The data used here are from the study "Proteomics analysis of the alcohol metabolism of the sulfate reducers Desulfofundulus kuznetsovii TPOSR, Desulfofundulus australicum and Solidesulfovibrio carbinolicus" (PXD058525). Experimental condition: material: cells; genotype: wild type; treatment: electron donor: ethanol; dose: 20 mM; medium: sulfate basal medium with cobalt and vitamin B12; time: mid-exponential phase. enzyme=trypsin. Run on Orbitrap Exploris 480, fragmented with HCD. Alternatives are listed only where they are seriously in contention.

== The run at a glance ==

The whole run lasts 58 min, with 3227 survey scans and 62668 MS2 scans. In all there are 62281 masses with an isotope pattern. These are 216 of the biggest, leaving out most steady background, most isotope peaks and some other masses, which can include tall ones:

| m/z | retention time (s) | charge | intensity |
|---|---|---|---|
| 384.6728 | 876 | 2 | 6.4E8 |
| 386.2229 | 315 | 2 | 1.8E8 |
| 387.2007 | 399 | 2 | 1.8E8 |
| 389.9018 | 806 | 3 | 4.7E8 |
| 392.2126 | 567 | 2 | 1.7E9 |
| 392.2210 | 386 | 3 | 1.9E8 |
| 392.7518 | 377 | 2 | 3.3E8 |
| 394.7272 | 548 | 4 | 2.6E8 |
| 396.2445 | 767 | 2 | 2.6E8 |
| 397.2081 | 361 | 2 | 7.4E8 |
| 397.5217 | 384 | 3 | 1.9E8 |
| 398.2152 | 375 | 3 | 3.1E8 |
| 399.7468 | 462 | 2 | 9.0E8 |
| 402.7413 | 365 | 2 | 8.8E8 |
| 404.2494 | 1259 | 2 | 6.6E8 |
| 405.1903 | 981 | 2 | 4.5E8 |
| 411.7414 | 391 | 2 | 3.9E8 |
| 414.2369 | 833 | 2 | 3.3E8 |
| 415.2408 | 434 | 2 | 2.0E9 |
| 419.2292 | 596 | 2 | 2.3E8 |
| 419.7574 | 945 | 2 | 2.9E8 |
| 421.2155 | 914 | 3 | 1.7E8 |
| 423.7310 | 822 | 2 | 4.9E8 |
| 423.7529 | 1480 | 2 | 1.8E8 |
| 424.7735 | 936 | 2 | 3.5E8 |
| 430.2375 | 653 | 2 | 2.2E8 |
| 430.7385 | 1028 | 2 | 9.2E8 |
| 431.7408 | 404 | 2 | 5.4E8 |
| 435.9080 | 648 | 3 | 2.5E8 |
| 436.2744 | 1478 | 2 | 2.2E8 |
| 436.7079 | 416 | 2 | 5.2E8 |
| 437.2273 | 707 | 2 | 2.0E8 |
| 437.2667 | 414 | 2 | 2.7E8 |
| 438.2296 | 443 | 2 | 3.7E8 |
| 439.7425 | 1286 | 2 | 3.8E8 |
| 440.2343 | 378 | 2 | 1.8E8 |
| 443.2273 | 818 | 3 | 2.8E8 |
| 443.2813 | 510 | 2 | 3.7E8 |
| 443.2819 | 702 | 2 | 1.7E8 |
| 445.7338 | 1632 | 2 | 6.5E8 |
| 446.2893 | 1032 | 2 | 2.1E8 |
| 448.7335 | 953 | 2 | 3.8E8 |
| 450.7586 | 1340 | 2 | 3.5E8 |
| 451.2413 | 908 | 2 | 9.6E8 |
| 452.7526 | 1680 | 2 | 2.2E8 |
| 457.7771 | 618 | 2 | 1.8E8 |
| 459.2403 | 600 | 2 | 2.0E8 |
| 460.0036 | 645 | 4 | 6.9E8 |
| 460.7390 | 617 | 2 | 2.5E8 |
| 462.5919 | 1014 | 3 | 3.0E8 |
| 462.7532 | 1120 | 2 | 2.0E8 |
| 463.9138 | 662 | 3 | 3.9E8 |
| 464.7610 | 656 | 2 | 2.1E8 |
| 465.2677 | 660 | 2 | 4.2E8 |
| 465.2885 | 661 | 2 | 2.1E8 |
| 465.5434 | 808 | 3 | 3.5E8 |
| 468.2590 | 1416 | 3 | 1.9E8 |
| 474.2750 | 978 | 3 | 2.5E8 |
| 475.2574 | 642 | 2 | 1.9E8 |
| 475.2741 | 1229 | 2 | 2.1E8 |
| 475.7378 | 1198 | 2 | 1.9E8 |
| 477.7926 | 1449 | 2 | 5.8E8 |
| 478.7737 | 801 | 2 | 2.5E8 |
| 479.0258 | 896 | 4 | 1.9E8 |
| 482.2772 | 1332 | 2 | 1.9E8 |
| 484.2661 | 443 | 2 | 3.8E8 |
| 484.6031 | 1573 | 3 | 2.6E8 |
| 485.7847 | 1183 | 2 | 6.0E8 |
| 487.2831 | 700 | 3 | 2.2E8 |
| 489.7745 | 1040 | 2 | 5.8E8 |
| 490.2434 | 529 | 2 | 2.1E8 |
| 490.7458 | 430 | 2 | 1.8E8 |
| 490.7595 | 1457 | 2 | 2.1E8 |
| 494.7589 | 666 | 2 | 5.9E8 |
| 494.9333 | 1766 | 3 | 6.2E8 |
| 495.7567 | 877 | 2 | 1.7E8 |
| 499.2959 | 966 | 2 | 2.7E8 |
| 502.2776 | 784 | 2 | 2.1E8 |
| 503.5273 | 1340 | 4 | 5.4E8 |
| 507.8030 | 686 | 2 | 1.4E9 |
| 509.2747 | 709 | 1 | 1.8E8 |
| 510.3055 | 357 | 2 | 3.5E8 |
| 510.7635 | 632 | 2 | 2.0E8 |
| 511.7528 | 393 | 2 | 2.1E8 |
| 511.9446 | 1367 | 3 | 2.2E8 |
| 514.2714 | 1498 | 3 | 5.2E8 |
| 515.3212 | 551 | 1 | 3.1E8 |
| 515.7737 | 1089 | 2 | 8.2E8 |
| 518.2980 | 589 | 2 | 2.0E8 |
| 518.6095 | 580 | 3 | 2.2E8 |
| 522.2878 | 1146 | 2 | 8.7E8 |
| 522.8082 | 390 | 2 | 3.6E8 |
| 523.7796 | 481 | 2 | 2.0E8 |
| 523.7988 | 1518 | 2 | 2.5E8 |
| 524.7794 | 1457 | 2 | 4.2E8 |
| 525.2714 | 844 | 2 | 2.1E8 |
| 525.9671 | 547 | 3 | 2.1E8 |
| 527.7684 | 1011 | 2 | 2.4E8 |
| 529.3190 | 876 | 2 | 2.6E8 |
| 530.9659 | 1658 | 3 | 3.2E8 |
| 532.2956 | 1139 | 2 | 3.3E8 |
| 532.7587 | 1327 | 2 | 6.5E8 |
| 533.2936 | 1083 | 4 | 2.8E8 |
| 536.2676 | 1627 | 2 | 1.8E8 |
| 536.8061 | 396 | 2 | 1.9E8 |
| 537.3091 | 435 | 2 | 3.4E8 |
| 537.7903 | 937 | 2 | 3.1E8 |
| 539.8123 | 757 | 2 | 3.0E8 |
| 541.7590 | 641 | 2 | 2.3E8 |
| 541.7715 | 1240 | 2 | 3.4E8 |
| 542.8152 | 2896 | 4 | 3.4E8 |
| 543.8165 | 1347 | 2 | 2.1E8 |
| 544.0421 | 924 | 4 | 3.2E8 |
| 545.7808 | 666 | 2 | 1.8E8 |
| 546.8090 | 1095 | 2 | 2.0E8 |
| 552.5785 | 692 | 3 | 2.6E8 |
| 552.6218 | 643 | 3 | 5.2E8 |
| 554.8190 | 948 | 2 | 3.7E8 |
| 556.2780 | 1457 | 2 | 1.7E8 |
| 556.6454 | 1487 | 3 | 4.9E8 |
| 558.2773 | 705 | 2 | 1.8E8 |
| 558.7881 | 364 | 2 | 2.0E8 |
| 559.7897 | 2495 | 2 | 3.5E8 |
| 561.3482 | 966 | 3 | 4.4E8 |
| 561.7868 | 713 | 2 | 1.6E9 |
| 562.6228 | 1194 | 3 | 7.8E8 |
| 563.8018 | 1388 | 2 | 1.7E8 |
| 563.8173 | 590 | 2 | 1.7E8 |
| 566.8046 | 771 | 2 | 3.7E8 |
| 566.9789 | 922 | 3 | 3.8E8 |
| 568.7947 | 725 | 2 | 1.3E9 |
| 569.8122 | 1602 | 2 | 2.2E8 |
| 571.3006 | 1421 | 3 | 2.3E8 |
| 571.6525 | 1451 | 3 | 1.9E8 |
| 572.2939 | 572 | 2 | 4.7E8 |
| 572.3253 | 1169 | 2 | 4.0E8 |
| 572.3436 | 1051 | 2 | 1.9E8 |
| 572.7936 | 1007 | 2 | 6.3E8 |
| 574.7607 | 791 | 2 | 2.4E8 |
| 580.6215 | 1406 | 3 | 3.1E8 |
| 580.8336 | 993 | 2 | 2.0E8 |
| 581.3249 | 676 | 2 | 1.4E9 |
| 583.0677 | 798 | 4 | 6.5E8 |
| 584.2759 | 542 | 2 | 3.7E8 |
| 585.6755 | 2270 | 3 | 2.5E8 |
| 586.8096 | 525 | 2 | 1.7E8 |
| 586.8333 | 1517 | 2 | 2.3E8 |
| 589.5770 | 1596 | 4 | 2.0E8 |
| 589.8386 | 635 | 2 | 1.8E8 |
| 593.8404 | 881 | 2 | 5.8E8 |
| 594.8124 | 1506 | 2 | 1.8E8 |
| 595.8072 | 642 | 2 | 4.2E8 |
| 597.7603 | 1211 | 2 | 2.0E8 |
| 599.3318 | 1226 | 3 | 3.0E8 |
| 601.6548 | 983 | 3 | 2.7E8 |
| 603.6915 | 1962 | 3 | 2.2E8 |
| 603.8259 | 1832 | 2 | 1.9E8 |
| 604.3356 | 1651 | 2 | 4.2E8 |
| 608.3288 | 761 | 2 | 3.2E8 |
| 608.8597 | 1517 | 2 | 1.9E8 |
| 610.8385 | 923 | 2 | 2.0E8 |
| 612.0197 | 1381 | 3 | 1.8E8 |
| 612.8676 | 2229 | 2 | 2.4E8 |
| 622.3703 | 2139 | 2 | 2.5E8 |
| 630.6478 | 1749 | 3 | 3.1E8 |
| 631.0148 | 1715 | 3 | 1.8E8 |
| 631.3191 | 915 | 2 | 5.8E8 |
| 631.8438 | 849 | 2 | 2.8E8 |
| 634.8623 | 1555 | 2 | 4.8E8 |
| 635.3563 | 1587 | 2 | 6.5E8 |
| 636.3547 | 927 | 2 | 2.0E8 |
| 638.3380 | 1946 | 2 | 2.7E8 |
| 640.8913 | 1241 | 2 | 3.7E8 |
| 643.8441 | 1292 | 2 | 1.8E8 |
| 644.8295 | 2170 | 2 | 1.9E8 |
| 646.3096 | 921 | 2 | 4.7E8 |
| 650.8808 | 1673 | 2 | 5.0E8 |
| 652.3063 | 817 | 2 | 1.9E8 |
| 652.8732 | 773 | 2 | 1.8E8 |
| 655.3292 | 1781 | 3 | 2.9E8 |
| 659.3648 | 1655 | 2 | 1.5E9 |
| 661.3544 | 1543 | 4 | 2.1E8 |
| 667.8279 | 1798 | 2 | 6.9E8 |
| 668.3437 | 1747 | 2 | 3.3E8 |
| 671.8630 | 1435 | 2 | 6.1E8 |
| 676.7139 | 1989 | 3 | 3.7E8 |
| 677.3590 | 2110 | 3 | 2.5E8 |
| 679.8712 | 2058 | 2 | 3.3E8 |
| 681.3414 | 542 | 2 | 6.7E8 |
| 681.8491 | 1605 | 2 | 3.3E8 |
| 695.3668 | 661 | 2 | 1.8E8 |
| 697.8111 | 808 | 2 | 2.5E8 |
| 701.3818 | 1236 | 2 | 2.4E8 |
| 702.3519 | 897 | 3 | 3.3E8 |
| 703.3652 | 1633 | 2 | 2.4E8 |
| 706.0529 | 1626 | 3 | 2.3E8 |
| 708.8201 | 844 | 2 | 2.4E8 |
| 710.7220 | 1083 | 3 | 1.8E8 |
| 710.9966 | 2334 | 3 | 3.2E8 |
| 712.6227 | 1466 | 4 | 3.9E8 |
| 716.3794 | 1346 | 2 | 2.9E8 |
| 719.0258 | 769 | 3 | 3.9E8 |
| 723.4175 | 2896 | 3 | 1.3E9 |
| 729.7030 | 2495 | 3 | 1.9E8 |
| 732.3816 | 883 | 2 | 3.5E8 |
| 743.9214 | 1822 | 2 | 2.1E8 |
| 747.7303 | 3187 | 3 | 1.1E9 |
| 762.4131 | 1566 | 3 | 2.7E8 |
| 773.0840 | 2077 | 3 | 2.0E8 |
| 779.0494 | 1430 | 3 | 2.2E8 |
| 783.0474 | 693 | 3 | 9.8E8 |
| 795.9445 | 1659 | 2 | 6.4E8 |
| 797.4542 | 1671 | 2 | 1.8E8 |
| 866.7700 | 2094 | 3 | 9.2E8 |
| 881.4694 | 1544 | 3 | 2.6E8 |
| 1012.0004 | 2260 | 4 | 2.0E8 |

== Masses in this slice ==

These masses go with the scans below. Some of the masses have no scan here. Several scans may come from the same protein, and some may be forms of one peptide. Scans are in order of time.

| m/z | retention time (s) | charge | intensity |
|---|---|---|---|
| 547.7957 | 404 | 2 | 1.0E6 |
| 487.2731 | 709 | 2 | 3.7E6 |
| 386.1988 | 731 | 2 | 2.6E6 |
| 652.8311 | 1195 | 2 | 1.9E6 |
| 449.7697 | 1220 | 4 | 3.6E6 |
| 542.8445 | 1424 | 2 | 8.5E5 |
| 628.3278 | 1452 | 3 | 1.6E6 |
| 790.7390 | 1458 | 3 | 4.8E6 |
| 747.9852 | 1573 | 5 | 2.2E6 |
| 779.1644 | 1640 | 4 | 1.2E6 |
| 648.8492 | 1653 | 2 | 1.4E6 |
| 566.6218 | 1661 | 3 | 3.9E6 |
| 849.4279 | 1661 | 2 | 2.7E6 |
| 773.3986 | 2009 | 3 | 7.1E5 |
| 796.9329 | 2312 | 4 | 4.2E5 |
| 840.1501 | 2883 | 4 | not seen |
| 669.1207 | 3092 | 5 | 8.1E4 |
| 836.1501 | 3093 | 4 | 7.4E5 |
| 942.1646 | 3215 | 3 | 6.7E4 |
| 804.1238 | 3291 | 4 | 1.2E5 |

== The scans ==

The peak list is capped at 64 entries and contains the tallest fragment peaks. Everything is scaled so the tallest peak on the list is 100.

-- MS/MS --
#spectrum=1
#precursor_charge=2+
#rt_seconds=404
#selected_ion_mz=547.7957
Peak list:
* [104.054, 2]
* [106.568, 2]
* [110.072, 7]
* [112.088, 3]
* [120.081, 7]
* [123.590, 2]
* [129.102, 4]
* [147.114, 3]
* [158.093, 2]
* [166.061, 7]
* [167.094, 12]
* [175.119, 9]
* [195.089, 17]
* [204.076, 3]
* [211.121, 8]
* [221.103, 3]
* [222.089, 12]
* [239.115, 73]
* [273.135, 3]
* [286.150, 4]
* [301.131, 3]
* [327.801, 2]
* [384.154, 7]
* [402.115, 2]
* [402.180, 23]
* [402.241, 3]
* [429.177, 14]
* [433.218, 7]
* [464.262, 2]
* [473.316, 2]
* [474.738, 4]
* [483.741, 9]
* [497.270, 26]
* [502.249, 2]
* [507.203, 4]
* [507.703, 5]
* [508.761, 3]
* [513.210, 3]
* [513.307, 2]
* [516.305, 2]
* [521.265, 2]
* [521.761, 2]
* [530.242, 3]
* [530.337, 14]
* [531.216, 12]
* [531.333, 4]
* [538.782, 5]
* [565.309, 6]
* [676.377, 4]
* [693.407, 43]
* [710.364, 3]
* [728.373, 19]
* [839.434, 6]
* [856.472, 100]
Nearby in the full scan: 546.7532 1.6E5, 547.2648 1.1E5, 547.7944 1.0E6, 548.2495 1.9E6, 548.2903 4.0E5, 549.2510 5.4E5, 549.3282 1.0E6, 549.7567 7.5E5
Best hit: THYYGGIRK
Assignment confidence: 0.99
Protein: M18 family aminopeptidase (C3Y92_06885, A0A4P6HJE5, Solidesulfovibrio carbinolicus)
Labelled peaks:
* 147.11 = y1
* 693.41 = y6
* 856.47 = y7
* 497.27 = y8²⁺
* 239.12 = b2
* 402.18 = b3
* 474.74 = b8²⁺
* 129.10 = y1-H2O
* 676.38 = y6-NH3
* 221.10 = b2-H2O
* 211.12 = a2
* 273.14 = internal-HY-CO
* 301.13 = internal-HY
* 110.07 = imm H
* 112.09 = imm R-NH3

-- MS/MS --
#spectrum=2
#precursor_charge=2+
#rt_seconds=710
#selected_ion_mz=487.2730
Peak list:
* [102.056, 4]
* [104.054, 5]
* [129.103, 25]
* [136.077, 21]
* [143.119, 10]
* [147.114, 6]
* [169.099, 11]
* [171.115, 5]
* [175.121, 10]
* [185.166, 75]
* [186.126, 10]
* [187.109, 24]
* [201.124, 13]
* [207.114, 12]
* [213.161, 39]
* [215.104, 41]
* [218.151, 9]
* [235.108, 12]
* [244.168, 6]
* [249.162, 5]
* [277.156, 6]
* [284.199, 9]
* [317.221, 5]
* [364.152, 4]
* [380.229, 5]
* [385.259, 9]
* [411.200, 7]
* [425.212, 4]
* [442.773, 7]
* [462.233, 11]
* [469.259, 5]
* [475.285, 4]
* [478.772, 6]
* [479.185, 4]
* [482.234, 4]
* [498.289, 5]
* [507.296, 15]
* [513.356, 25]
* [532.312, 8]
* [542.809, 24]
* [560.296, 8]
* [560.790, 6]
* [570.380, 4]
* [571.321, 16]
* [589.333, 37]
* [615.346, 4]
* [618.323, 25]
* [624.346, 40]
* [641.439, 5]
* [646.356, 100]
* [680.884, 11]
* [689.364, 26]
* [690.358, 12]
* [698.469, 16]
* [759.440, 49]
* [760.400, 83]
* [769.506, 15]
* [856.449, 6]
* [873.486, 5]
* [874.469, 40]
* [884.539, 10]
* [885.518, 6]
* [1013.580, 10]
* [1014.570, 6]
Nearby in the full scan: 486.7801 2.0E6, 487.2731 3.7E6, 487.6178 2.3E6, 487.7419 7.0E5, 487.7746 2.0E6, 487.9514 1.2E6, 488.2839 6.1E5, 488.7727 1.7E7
Best hit: VDLGGGGTVAK
Assignment confidence: 0.99
Protein: M18 family aminopeptidase (C3Y92_06885, A0A4P6HJE5, Solidesulfovibrio carbinolicus)
Labelled peaks:
* 147.11 = y1
* 218.15 = y2
* 317.22 = y3
* 475.29 = y5
* 532.31 = y6
* 589.33 = y7
* 646.36 = y8
* 759.44 = y9
* 874.47 = y10
* 215.10 = b2
* 129.10 = y1-H2O
* 201.12 = y2-NH3
* 571.32 = y7-H2O
* 187.11 = a2
Apparently also in the isolation window: VLYAEDAGKPLRK, charge 3, m/z 487.28; its peaks: b2 213.16, y4 513.36, y6 698.47, y7 769.51, y8 884.54, y9 1013.58

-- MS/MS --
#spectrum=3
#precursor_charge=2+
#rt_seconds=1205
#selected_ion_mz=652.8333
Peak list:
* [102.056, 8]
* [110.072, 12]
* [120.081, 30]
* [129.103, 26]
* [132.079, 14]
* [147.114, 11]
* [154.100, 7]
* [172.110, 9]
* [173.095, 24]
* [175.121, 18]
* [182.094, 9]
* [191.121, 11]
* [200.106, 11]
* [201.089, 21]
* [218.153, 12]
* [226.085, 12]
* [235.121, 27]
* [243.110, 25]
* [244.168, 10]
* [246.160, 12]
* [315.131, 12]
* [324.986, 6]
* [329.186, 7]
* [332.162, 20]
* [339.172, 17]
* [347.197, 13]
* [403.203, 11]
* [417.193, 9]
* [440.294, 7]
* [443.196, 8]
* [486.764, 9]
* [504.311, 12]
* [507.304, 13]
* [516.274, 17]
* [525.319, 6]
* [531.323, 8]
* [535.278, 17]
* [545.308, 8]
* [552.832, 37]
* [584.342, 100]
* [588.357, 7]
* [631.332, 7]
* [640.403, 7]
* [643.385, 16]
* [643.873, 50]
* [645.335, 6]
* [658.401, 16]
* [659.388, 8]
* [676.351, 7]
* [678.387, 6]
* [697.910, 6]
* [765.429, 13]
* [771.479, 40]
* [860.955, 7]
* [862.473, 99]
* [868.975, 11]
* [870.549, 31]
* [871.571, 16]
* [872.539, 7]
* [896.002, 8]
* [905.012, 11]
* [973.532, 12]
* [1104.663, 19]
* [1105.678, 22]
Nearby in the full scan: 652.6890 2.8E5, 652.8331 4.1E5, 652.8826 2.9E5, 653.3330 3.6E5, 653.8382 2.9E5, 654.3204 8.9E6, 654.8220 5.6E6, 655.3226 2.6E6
Best hit: AENQPSFAIEAK
Assignment confidence: 0.99
Protein: M18 family aminopeptidase (C3Y92_06885, A0A4P6HJE5, Solidesulfovibrio carbinolicus)
Labelled peaks:
* 147.11 = y1
* 218.15 = y2
* 347.20 = y3
* 531.32 = y5
* 678.39 = y6
* 765.43 = y7
* 862.47 = y8
* 201.09 = b2
* 315.13 = b3
* 443.20 = b4
* 129.10 = y1-H2O
* 329.19 = y3-H2O
* 486.76 = y9-H2O²⁺
* 173.10 = a2
* 332.16 = internal-PSF
* 403.20 = internal-PSFA
* 645.34 = internal-PSFAIE
* 102.06 = imm E
* 120.08 = imm F

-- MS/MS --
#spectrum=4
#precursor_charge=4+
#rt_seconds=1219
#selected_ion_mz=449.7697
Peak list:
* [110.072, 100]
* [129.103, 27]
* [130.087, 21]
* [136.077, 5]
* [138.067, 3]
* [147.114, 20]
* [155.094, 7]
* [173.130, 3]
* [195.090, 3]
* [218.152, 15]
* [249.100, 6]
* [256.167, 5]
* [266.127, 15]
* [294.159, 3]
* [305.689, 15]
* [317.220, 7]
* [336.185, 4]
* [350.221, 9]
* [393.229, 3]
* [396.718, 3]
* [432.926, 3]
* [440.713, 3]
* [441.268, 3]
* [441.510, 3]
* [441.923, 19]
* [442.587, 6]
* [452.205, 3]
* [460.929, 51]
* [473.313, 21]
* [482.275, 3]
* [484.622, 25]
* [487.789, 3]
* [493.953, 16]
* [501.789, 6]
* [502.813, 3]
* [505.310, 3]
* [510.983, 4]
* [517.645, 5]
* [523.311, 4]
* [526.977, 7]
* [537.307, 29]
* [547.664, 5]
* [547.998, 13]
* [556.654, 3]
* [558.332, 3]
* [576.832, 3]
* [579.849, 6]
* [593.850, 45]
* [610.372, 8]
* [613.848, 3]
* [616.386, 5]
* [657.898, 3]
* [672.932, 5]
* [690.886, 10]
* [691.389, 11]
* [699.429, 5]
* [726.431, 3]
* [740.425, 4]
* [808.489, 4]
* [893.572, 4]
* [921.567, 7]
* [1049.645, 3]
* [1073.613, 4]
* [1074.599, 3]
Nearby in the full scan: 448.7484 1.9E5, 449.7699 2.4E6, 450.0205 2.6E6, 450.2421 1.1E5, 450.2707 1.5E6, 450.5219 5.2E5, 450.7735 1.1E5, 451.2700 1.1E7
Best hit: HQWLARPLALHGVVAK
Assignment confidence: 0.99
Protein: M18 family aminopeptidase (C3Y92_06885, A0A4P6HJE5, Solidesulfovibrio carbinolicus)
Labelled peaks:
* 147.11 = y1
* 218.15 = y2
* 317.22 = y3
* 473.31 = y5
* 610.37 = y6
* 305.69 = y6²⁺
* 616.39 = y12²⁺
* 672.93 = y13²⁺
* 510.98 = y14³⁺
* 266.13 = b2
* 452.21 = b3
* 396.72 = b6²⁺
* 501.79 = b8²⁺
* 1073.61 = b9
* 537.31 = b9²⁺
* 593.85 = b10²⁺
* 441.92 = b11³⁺
* 690.89 = b12²⁺
* 460.93 = b12³⁺
* 740.43 = b13²⁺
* 493.95 = b13³⁺
* 526.98 = b14³⁺
* 129.10 = y1-H2O
* 130.09 = y1-NH3
* 249.10 = b2-NH3
* 195.09 = internal-HG
* 256.17 = internal-GVV
* 294.16 = internal-HGV
* 393.23 = internal-HGVV
* 110.07 = imm H
* 691.39 = b12²⁺ iso1

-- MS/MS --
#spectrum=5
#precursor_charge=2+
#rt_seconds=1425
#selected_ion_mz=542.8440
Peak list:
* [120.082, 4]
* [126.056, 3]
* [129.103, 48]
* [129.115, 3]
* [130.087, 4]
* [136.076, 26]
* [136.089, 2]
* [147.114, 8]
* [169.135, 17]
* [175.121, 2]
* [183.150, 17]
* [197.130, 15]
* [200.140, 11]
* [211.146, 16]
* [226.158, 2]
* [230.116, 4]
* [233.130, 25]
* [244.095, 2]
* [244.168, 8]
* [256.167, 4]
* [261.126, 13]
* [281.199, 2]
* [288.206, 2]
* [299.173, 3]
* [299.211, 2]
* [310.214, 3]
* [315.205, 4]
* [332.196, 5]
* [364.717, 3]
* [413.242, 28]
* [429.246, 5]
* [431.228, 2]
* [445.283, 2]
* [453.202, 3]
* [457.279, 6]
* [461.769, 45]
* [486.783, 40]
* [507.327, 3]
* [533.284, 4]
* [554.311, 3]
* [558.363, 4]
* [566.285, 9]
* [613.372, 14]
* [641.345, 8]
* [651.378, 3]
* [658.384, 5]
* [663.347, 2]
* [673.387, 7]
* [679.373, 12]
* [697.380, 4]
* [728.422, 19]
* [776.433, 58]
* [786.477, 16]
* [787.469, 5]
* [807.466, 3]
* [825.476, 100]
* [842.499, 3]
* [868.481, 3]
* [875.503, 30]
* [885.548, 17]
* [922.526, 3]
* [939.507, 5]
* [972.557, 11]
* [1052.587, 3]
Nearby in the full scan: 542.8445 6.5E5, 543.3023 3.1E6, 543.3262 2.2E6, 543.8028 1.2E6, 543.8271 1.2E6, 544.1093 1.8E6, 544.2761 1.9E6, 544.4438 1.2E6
Best hit: AKVLDLLNAK
Assignment confidence: 0.90
Protein: M18 family aminopeptidase (C3Y92_06885, A0A4P6HJE5, Solidesulfovibrio carbinolicus)
Labelled peaks:
* 147.11 = y1
* 332.20 = y3
* 445.28 = y4
* 558.36 = y5
* 673.39 = y6
* 786.48 = y7
* 885.55 = y8
* 507.33 = y9²⁺
* 200.14 = b2
* 299.21 = b3
* 129.10 = y1-H2O
* 130.09 = y1-NH3
* 281.20 = b3-H2O
Apparently also in the isolation window: LPVYALNAPK, charge 2, m/z 543.33; its peaks: b2 211.15, y2 244.17, b3 310.21, y3 315.21, y4 429.25, y6 613.37, y7 776.43, y8 875.50, y9 972.56

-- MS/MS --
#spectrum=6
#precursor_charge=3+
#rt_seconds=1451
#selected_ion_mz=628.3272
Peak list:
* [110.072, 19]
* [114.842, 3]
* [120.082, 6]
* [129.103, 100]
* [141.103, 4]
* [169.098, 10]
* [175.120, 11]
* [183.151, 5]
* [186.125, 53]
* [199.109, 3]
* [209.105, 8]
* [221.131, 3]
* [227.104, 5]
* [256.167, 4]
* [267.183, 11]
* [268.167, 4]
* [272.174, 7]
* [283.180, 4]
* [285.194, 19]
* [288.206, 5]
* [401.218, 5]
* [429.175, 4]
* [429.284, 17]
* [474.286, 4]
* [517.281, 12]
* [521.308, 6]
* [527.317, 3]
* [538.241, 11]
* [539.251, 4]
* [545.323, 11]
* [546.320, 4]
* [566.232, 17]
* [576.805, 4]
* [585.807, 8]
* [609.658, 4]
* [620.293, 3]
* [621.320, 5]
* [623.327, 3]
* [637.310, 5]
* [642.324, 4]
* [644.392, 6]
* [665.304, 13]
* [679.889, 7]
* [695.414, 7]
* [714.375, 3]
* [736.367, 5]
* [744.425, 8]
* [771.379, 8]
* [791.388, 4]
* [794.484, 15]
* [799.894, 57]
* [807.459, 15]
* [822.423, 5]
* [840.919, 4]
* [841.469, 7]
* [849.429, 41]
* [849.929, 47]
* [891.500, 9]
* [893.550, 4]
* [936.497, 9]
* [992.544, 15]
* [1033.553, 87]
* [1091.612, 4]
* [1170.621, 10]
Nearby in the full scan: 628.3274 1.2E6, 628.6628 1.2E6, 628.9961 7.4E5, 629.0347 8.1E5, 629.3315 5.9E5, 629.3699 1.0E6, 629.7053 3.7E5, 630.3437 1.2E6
Best hit: GKVGANDAHPEYVAWLR
Assignment confidence: 0.99
Protein: M18 family aminopeptidase (C3Y92_06885, A0A4P6HJE5, Solidesulfovibrio carbinolicus)
Labelled peaks:
* 175.12 = y1
* 288.21 = y2
* 474.29 = y3
* 545.32 = y4
* 644.39 = y5
* 807.46 = y6
* 936.50 = y7
* 1033.55 = y8
* 517.28 = y8²⁺
* 1170.62 = y9
* 585.81 = y9²⁺
* 771.38 = y13²⁺
* 799.89 = y14²⁺
* 849.43 = y15²⁺
* 186.13 = b2
* 285.19 = b3
* 642.32 = b7
* 620.29 = b12²⁺
* 576.81 = y9-H2O²⁺
* 791.39 = y14-NH3²⁺
* 840.92 = y15-NH3²⁺
* 169.10 = b2-NH3
* 267.18 = b3-H2O
* 268.17 = b3-NH3
* 199.11 = internal-PE-CO
* 209.11 = internal-AH
* 227.10 = internal-PE
* 110.07 = imm H
* 849.93 = y15²⁺ iso1
Apparently also in the isolation window: LKEGVPAVVTFDSIPGKK, charge 3, m/z 629.03; its peaks: y4 429.28, b7 695.41, y7 744.43, b8 794.48, y8 891.50, b9 893.55, y9 992.54, y10 1091.61

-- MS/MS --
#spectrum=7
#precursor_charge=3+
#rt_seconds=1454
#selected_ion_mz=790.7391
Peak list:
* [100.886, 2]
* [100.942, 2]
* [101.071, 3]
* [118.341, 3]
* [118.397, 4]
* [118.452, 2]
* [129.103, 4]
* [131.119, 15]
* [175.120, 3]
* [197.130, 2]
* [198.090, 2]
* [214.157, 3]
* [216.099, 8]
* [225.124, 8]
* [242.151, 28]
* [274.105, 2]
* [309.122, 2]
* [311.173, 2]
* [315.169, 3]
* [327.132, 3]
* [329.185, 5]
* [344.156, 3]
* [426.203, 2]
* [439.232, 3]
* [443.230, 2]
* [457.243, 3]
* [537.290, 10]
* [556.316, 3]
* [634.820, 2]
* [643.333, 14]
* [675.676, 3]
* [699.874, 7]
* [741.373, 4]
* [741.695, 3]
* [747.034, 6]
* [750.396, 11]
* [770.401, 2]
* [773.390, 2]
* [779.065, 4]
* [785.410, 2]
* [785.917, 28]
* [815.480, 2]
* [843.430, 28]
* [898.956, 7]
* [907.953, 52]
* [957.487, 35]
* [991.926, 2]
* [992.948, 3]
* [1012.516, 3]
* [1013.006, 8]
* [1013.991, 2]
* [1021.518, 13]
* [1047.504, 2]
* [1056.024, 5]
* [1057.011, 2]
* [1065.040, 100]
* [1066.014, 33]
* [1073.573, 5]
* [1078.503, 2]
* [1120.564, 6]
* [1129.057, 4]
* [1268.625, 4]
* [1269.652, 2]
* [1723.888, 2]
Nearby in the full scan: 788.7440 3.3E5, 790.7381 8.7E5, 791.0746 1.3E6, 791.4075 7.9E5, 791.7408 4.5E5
Best hit: IQSQVEDATLPDEESVNRLAR
Assignment confidence: 0.99
Protein: GAK system XXXCH domain-containing protein (C3Y92_00060, A0A4P6HEZ4, Solidesulfovibrio carbinolicus)
Labelled peaks:
* 175.12 = y1
* 815.48 = y7
* 1073.57 = y9
* 537.29 = y9²⁺
* 643.33 = y11²⁺
* 699.87 = y12²⁺
* 750.40 = y13²⁺
* 785.92 = y14²⁺
* 843.43 = y15²⁺
* 907.95 = y16²⁺
* 957.49 = y17²⁺
* 1021.52 = y18²⁺
* 1065.04 = y19²⁺
* 1129.06 = y20²⁺
* 242.15 = b2
* 329.19 = b3
* 457.24 = b4
* 556.32 = b5
* 1268.63 = y11-NH3
* 634.82 = y11-NH3²⁺
* 898.96 = y16-H2O²⁺
* 1012.52 = y18-H2O²⁺
* 1013.01 = y18-NH3²⁺
* 1056.02 = y19-H2O²⁺
* 1120.56 = y20-NH3²⁺
* 225.12 = b2-NH3
* 311.17 = b3-H2O
* 439.23 = b4-H2O
* 214.16 = a2
* 198.09 = internal-QS-H2O
* 216.10 = internal-QS
* 315.17 = internal-SQV
* 344.16 = internal-QSQ
* 443.23 = internal-QSQV
* 101.07 = imm Q

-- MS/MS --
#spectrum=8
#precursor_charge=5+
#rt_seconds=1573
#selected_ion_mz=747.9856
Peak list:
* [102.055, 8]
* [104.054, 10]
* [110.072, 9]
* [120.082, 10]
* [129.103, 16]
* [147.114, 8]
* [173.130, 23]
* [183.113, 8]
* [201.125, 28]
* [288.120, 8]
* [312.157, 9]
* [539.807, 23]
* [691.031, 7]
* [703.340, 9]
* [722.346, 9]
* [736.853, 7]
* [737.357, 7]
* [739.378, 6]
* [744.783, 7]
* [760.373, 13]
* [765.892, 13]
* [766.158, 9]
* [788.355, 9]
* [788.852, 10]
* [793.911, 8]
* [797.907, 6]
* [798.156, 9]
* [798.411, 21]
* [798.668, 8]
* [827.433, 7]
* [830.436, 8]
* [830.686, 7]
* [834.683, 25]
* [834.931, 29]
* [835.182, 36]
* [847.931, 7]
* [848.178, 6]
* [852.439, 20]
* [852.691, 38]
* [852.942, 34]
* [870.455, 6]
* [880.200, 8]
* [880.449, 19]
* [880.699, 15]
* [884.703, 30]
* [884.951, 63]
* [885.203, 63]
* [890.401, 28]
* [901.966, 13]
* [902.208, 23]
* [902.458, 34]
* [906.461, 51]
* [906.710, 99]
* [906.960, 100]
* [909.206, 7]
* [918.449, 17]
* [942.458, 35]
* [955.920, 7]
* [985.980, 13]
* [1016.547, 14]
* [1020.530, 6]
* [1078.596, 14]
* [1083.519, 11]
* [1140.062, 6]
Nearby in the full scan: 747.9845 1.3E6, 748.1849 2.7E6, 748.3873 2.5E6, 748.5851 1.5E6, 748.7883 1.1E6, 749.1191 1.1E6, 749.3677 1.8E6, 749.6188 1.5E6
Best hit: LSEAFEAEKLNILIGHSPADKPEQAEGEEADKAAK
Assignment confidence: 0.90
Protein: M18 family aminopeptidase (C3Y92_06885, A0A4P6HJE5, Solidesulfovibrio carbinolicus)
Labelled peaks:
* 147.11 = y1
* 918.45 = y9
* 736.85 = y14²⁺
* 942.46 = y18²⁺
* 985.98 = y19²⁺
* 703.34 = y20³⁺
* 722.35 = y21³⁺
* 1020.53 = y29³⁺
* 201.13 = b2
* 129.10 = y1-H2O
* 183.11 = b2-H2O
* 312.16 = b3-H2O
* 173.13 = a2
* 102.06 = imm E
* 110.07 = imm H
* 120.08 = imm F
* 737.36 = y14²⁺ iso1

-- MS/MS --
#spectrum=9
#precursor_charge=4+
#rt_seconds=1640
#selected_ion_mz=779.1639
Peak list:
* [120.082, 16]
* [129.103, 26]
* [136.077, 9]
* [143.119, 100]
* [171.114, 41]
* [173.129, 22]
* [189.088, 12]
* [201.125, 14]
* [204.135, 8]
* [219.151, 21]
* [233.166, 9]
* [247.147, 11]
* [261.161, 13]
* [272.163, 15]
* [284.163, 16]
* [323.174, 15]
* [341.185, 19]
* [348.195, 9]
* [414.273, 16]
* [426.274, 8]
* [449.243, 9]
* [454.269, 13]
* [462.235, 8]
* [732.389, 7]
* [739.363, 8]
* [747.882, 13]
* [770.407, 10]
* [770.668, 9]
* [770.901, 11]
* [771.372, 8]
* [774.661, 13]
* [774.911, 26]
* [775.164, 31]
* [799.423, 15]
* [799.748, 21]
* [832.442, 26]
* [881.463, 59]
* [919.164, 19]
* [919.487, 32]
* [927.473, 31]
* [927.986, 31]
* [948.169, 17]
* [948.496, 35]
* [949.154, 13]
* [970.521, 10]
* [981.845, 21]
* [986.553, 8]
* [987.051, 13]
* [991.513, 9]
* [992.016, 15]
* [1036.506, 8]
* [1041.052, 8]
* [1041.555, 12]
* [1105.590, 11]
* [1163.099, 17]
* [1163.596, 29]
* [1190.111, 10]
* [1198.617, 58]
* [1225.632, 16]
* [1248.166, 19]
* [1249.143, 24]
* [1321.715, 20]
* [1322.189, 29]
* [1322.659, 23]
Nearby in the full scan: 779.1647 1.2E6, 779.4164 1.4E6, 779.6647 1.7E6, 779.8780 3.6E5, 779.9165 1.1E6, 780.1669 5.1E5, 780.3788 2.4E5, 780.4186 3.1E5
Best hit: no peptide assigned

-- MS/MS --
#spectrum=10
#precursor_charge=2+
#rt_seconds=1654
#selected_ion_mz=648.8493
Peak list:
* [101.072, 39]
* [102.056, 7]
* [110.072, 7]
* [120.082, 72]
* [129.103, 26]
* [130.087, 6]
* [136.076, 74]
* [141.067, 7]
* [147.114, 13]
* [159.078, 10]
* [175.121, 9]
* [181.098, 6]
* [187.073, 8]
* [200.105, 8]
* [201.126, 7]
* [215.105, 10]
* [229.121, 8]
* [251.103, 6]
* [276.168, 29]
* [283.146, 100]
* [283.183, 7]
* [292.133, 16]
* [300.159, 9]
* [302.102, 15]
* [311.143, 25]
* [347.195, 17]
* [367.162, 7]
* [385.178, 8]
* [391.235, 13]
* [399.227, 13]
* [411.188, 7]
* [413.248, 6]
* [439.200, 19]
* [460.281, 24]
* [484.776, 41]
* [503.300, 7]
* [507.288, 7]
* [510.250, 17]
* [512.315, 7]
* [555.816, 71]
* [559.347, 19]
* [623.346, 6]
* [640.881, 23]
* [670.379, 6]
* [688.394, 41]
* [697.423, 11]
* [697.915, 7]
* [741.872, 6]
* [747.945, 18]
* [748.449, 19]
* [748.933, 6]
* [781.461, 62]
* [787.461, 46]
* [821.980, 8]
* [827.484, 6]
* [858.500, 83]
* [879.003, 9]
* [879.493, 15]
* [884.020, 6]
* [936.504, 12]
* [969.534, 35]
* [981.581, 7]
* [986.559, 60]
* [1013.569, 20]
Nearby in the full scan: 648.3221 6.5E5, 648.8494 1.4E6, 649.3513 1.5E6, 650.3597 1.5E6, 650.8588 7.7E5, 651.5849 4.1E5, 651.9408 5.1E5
Best hit: no peptide assigned

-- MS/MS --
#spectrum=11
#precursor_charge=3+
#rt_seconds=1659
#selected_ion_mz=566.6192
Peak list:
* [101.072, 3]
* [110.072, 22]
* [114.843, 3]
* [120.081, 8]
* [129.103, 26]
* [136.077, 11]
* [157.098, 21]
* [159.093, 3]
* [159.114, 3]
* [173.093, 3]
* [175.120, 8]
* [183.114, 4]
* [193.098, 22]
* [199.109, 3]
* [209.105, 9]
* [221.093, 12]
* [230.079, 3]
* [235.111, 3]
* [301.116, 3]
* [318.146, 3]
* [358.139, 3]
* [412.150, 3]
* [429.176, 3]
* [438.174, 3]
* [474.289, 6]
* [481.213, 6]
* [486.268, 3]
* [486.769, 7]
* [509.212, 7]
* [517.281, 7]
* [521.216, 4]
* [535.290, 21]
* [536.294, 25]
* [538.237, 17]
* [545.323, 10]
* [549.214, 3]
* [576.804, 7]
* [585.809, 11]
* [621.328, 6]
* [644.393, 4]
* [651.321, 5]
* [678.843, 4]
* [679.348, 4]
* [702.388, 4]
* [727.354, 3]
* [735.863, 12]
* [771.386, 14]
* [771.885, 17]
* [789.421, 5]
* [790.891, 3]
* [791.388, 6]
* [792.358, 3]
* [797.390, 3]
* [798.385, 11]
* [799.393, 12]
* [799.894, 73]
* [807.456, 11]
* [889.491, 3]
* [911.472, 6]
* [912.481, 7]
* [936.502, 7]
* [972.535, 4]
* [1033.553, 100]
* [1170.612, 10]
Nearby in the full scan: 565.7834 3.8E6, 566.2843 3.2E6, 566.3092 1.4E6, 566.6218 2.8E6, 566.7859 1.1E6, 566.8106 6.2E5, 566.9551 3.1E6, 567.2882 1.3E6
Against scan 6, the neutral mass is about 185.12 Da lighter. The peaks in common include that scan's y6, y7, y8, y8²⁺, y9, y9²⁺, y13²⁺ and y14²⁺.
Best hit: VGANDAHPEYVAWLR
Assignment confidence: 0.99
Protein: M18 family aminopeptidase (C3Y92_06885, A0A4P6HJE5, Solidesulfovibrio carbinolicus)
Labelled peaks:
* 175.12 = y1
* 474.29 = y3
* 545.32 = y4
* 644.39 = y5
* 807.46 = y6
* 936.50 = y7
* 1033.55 = y8
* 517.28 = y8²⁺
* 1170.61 = y9
* 585.81 = y9²⁺
* 621.33 = y10²⁺
* 678.84 = y11²⁺
* 735.86 = y12²⁺
* 771.39 = y13²⁺
* 799.89 = y14²⁺
* 157.10 = b2
* 576.80 = y9-H2O²⁺
* 727.35 = y12-NH3²⁺
* 790.89 = y14-H2O²⁺
* 791.39 = y14-NH3²⁺
* 129.10 = a2
* 209.11 = internal-AH
* 230.08 = internal-ND
* 301.12 = internal-AND
* 358.14 = internal-GAND
* 438.17 = internal-NDAH
* 110.07 = imm H
* 136.08 = imm Y
* 159.09 = imm W
* 679.35 = y11²⁺ iso1
* 771.89 = y13²⁺ iso1

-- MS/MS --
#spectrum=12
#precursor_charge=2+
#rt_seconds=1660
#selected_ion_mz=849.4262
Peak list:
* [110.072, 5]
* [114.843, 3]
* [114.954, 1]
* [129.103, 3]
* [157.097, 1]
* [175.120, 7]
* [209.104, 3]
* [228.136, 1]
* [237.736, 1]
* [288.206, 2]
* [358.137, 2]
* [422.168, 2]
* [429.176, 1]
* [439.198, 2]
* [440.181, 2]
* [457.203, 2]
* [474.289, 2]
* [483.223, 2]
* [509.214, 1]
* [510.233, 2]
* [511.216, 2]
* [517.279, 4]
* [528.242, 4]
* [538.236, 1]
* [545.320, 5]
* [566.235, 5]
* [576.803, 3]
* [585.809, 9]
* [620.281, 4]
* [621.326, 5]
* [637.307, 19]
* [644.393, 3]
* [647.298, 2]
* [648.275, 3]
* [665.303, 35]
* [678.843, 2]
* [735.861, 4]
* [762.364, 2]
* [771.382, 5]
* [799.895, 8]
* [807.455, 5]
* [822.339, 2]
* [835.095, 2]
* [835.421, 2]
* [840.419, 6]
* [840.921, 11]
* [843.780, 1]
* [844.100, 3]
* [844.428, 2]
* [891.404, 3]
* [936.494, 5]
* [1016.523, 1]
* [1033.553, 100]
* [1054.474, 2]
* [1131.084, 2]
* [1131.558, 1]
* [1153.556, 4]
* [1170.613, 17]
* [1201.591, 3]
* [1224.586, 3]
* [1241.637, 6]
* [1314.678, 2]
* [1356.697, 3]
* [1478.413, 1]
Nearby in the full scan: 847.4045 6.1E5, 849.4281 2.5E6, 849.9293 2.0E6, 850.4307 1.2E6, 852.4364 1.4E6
The same neutral mass as scan 11, at another charge and at about the same time. The peaks in common include scan 11's y8²⁺, y9, y9²⁺, y10²⁺, y11²⁺, y12²⁺, y13²⁺ and y14²⁺.
Best hit: VGANDAHPEYVAWLR
Assignment confidence: 0.99
Protein: M18 family aminopeptidase (C3Y92_06885, A0A4P6HJE5, Solidesulfovibrio carbinolicus)
Labelled peaks:
* 175.12 = y1
* 288.21 = y2
* 474.29 = y3
* 545.32 = y4
* 644.39 = y5
* 807.46 = y6
* 936.49 = y7
* 1033.55 = y8
* 517.28 = y8²⁺
* 1170.61 = y9
* 585.81 = y9²⁺
* 1241.64 = y10
* 621.33 = y10²⁺
* 1356.70 = y11
* 678.84 = y11²⁺
* 735.86 = y12²⁺
* 771.38 = y13²⁺
* 799.90 = y14²⁺
* 157.10 = b2
* 228.14 = b3
* 457.20 = b5
* 528.24 = b6
* 665.30 = b7
* 762.36 = b8
* 891.40 = b9
* 1054.47 = b10
* 1153.56 = b11
* 1224.59 = b12
* 1016.52 = y8-NH3
* 576.80 = y9-H2O²⁺
* 439.20 = b5-H2O
* 440.18 = b5-NH3
* 510.23 = b6-H2O
* 511.22 = b6-NH3
* 647.30 = b7-H2O
* 648.28 = b7-NH3
* 129.10 = a2
* 637.31 = a7
* 840.42 = precursor-H2O²⁺
* 840.92 = precursor-NH3²⁺
* 209.10 = internal-AH
* 358.14 = internal-GAND
* 110.07 = imm H

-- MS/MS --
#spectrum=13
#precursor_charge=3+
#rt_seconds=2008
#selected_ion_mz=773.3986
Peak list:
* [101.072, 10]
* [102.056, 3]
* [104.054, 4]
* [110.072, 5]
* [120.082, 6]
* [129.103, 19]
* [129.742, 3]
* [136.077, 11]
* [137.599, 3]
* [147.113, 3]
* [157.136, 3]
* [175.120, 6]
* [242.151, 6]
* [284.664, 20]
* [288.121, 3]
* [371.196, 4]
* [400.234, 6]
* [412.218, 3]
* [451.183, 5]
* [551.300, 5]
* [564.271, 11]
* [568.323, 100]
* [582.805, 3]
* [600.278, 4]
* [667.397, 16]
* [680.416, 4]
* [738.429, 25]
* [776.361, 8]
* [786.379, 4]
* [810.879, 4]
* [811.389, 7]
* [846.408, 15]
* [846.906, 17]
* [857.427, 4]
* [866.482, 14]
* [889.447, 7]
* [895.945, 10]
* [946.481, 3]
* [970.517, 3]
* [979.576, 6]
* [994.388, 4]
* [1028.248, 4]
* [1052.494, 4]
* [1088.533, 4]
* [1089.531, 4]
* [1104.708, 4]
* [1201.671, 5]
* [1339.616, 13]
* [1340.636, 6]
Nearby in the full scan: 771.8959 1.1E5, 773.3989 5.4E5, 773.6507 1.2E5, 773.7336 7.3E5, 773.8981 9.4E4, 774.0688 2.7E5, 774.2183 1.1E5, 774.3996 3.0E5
Best hit: YGITEPDLYSAELQAVPAGPAR
Assignment confidence: 0.99
Protein: M18 family aminopeptidase (C3Y92_06885, A0A4P6HJE5, Solidesulfovibrio carbinolicus)
Labelled peaks:
* 175.12 = y1
* 400.23 = y4
* 568.32 = y6
* 284.66 = y6²⁺
* 667.40 = y7
* 738.43 = y8
* 866.48 = y9
* 979.58 = y10
* 564.27 = b5
* 776.36 = b7
* 889.45 = b8
* 1052.49 = b9
* 1339.62 = b12
* 551.30 = y6-NH3
* 242.15 = internal-LQ
* 288.12 = internal-SAE
* 371.20 = internal-ELQ
* 451.18 = internal-YSAE
* 101.07 = imm Q
* 102.06 = imm E
* 136.08 = imm Y

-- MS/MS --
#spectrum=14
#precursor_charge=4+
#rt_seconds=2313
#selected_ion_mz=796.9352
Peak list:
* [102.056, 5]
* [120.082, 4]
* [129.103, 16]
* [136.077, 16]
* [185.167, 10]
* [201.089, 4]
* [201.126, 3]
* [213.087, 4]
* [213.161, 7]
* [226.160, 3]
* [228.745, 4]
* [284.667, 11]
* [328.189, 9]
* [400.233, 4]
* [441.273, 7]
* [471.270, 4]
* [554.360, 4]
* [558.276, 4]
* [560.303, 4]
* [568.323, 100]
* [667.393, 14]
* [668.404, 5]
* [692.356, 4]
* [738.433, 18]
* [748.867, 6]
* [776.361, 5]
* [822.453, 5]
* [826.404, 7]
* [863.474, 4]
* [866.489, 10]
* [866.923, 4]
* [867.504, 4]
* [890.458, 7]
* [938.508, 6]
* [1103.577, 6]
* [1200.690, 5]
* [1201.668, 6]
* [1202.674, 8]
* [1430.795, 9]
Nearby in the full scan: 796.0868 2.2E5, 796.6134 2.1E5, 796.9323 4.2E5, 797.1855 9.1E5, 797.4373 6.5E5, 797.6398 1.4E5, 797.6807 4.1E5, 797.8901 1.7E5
Against scan 13, this peptide measures about 866.54 Da heavier. Shared peaks include that scan's y4, y6, y6²⁺, y7, y8 and y9. Shifted by that mass: scan 13's b5 to 1430.80 (b13 here).
Best hit: VLDLLNAKYGITEPDLYSAELQAVPAGPAR
Assignment confidence: 0.90
Protein: M18 family aminopeptidase (C3Y92_06885, A0A4P6HJE5, Solidesulfovibrio carbinolicus)
Labelled peaks:
* 400.23 = y4
* 471.27 = y5
* 568.32 = y6
* 284.67 = y6²⁺
* 667.39 = y7
* 738.43 = y8
* 866.49 = y9
* 213.16 = b2
* 328.19 = b3
* 441.27 = b4
* 554.36 = b5
* 668.40 = b6
* 1200.69 = b11
* 1430.80 = b13
* 1103.58 = b20²⁺
* 185.17 = a2
* 201.09 = internal-AE
* 213.09 = internal-PD
* 102.06 = imm E
* 136.08 = imm Y

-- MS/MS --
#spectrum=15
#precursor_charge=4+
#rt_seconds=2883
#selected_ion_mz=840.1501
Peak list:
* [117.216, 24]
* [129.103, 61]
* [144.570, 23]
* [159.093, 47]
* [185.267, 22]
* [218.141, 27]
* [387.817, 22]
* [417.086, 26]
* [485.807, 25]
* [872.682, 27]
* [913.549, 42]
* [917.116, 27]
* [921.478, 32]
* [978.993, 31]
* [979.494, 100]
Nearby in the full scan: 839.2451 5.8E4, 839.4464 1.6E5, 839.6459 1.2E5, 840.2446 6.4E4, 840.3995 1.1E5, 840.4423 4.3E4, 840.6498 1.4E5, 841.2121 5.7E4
Best hit: KMHQLADEDWM(ox)DEAEDFSHLAGQLLNAVK
Assignment confidence: 0.35
Runners-up: KM(ox)HQLADEDWMDEAEDFSHLAGQLLNAVK 0.25
The site of the modification is ambiguous.
Protein: GAK system XXXCH domain-containing protein (C3Y92_00060, A0A4P6HEZ4, Solidesulfovibrio carbinolicus), if the peptide is right
Labelled peaks (best match):
* 913.55 = y9
* 921.48 = y17²⁺
* 978.99 = y18²⁺
* 129.10 = y1-H2O
* 159.09 = imm W

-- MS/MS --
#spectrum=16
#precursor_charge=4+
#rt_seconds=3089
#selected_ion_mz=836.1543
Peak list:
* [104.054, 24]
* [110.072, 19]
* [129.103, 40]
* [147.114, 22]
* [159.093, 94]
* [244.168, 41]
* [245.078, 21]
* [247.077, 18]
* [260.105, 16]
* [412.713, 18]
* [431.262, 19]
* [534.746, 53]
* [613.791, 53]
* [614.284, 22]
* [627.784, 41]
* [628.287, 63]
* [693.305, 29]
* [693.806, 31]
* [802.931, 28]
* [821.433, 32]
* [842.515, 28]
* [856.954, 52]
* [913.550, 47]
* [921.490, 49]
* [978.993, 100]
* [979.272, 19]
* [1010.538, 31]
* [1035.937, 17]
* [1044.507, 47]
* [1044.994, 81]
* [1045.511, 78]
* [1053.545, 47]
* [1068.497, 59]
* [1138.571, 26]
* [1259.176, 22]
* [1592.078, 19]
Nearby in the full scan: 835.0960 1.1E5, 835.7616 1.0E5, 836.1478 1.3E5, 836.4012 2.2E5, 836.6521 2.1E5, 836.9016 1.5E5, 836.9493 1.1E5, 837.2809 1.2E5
Best hit: KMHQLADEDWMDEAEDFSHLAGQLLNAVK
Assignment confidence: 0.90
Protein: GAK system XXXCH domain-containing protein (C3Y92_00060, A0A4P6HEZ4, Solidesulfovibrio carbinolicus)
Labelled peaks:
* 147.11 = y1
* 431.26 = y4
* 842.52 = y8
* 913.55 = y9
* 821.43 = y15²⁺
* 856.95 = y16²⁺
* 921.49 = y17²⁺
* 978.99 = y18²⁺
* 1044.51 = y19²⁺
* 412.71 = b7²⁺
* 1068.50 = b9
* 534.75 = b9²⁺
* 627.78 = b10²⁺
* 693.31 = b11²⁺
* 129.10 = y1-H2O
* 245.08 = internal-DE
* 247.08 = internal-MD
* 104.05 = imm M
* 110.07 = imm H
* 159.09 = imm W
* 693.81 = b11²⁺ iso1

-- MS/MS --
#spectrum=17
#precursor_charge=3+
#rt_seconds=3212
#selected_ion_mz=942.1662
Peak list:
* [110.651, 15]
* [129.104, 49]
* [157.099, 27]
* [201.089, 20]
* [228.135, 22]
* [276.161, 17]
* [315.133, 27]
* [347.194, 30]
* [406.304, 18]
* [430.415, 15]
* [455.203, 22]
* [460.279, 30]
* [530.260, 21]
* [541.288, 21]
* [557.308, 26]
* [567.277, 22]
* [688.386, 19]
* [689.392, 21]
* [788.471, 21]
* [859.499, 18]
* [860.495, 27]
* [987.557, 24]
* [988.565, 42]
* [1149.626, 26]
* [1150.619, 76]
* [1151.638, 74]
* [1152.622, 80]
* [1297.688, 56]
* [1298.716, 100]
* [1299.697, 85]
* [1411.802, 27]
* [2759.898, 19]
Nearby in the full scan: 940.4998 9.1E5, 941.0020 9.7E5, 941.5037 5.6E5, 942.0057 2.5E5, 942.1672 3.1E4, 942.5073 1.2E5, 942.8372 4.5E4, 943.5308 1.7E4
Best hit: none found

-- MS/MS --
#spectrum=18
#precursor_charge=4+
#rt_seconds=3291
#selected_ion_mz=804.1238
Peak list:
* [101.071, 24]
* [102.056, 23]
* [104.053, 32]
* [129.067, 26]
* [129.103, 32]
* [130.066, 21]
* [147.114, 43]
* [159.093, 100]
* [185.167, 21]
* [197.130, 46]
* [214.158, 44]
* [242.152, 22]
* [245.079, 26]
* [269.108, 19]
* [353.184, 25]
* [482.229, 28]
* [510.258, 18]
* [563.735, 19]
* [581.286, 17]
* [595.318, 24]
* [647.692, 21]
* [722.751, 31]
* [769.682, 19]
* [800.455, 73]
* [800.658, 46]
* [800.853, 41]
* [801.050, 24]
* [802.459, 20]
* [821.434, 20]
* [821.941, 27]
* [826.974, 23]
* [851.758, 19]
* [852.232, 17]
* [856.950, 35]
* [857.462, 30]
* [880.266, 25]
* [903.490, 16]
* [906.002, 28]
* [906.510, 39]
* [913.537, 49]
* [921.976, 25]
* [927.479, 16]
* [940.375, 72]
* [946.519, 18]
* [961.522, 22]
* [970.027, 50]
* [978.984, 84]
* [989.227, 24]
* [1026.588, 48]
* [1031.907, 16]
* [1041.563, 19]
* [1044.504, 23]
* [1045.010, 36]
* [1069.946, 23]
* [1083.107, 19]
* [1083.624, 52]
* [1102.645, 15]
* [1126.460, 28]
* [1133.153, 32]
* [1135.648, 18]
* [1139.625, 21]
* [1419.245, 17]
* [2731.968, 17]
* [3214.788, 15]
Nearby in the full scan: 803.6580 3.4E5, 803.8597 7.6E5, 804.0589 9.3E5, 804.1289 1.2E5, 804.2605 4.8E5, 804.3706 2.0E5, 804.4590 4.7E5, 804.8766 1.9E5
Compared with scan 16, this peptide measures about 128.12 Da lighter. The peaks in common include scan 16's y1, y9, y15²⁺, y16²⁺, y18²⁺ and y19²⁺. Moved by the same mass, divided by the ion's charge: scan 16's b9 to 940.38 (b8 here), b10²⁺ to 563.74 (b9²⁺ here).
Best hit: MHQLADEDWMDEAEDFSHLAGQLLNAVK
Assignment confidence: 0.90
Protein: GAK system XXXCH domain-containing protein (C3Y92_00060, A0A4P6HEZ4, Solidesulfovibrio carbinolicus)
Labelled peaks:
* 147.11 = y1
* 913.54 = y9
* 821.43 = y15²⁺
* 856.95 = y16²⁺
* 978.98 = y18²⁺
* 1044.50 = y19²⁺
* 269.11 = b2
* 581.29 = b5
* 940.38 = b8
* 1126.46 = b9
* 563.74 = b9²⁺
* 129.10 = y1-H2O
* 242.15 = internal-LAG
* 101.07 = imm Q
* 102.06 = imm E
* 104.05 = imm M
* 159.09 = imm W
* 821.94 = y15²⁺ iso1
* 1045.01 = y19²⁺ iso1

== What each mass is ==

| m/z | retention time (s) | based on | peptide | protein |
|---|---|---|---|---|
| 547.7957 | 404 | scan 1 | THYYGGIRK | M18 family aminopeptidase (A0A4P6HJE5) |
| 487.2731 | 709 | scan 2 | VDLGGGGTVAK | M18 family aminopeptidase (A0A4P6HJE5) |
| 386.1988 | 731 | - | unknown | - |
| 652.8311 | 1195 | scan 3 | AENQPSFAIEAK | M18 family aminopeptidase (A0A4P6HJE5) |
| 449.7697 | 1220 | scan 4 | HQWLARPLALHGVVAK | M18 family aminopeptidase (A0A4P6HJE5) |
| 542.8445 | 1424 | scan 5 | AKVLDLLNAK | M18 family aminopeptidase (A0A4P6HJE5) |
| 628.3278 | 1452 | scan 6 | GKVGANDAHPEYVAWLR | M18 family aminopeptidase (A0A4P6HJE5) |
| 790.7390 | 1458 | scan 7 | IQSQVEDATLPDEESVNRLAR | GAK system XXXCH domain-containing protein (A0A4P6HEZ4) |
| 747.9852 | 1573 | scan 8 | LSEAFEAEKLNILIGHSPADKPEQAEGEEADKAAK | M18 family aminopeptidase (A0A4P6HJE5) |
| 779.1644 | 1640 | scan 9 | unknown | - |
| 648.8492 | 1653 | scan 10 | unknown | - |
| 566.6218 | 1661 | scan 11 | VGANDAHPEYVAWLR | M18 family aminopeptidase (A0A4P6HJE5) |
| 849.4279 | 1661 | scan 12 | VGANDAHPEYVAWLR | M18 family aminopeptidase (A0A4P6HJE5) |
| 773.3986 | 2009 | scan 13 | YGITEPDLYSAELQAVPAGPAR | M18 family aminopeptidase (A0A4P6HJE5) |
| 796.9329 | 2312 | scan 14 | VLDLLNAKYGITEPDLYSAELQAVPAGPAR | M18 family aminopeptidase (A0A4P6HJE5) |
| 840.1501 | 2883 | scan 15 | KMHQLADEDWM(ox)DEAEDFSHLAGQLLNAVK (only a guess) | GAK system XXXCH domain-containing protein (A0A4P6HEZ4), if the peptide is right |
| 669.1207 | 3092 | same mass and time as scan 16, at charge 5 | KMHQLADEDWMDEAEDFSHLAGQLLNAVK | GAK system XXXCH domain-containing protein (A0A4P6HEZ4) |
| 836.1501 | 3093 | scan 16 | KMHQLADEDWMDEAEDFSHLAGQLLNAVK | GAK system XXXCH domain-containing protein (A0A4P6HEZ4) |
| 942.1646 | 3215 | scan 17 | unknown | - |
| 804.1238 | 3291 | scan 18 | MHQLADEDWMDEAEDFSHLAGQLLNAVK | GAK system XXXCH domain-containing protein (A0A4P6HEZ4) |

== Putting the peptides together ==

- Scans 1, 2, 3, 4, 5, 6, 8, 11, 12, 13 and 14: 10 peptides of M18 family aminopeptidase (C3Y92_06885, A0A4P6HJE5, Solidesulfovibrio carbinolicus). These scans cover residues 8-19, 132-156, 193-227, 235-266, 391-407 and 425-435 of its 479 residues.
- Scans 7, 16 and 18: 3 peptides of GAK system XXXCH domain-containing protein (C3Y92_00060, A0A4P6HEZ4, Solidesulfovibrio carbinolicus). These scans cover residues 17-37 and 41-69 of its 96 residues. Scan 15 may belong here too.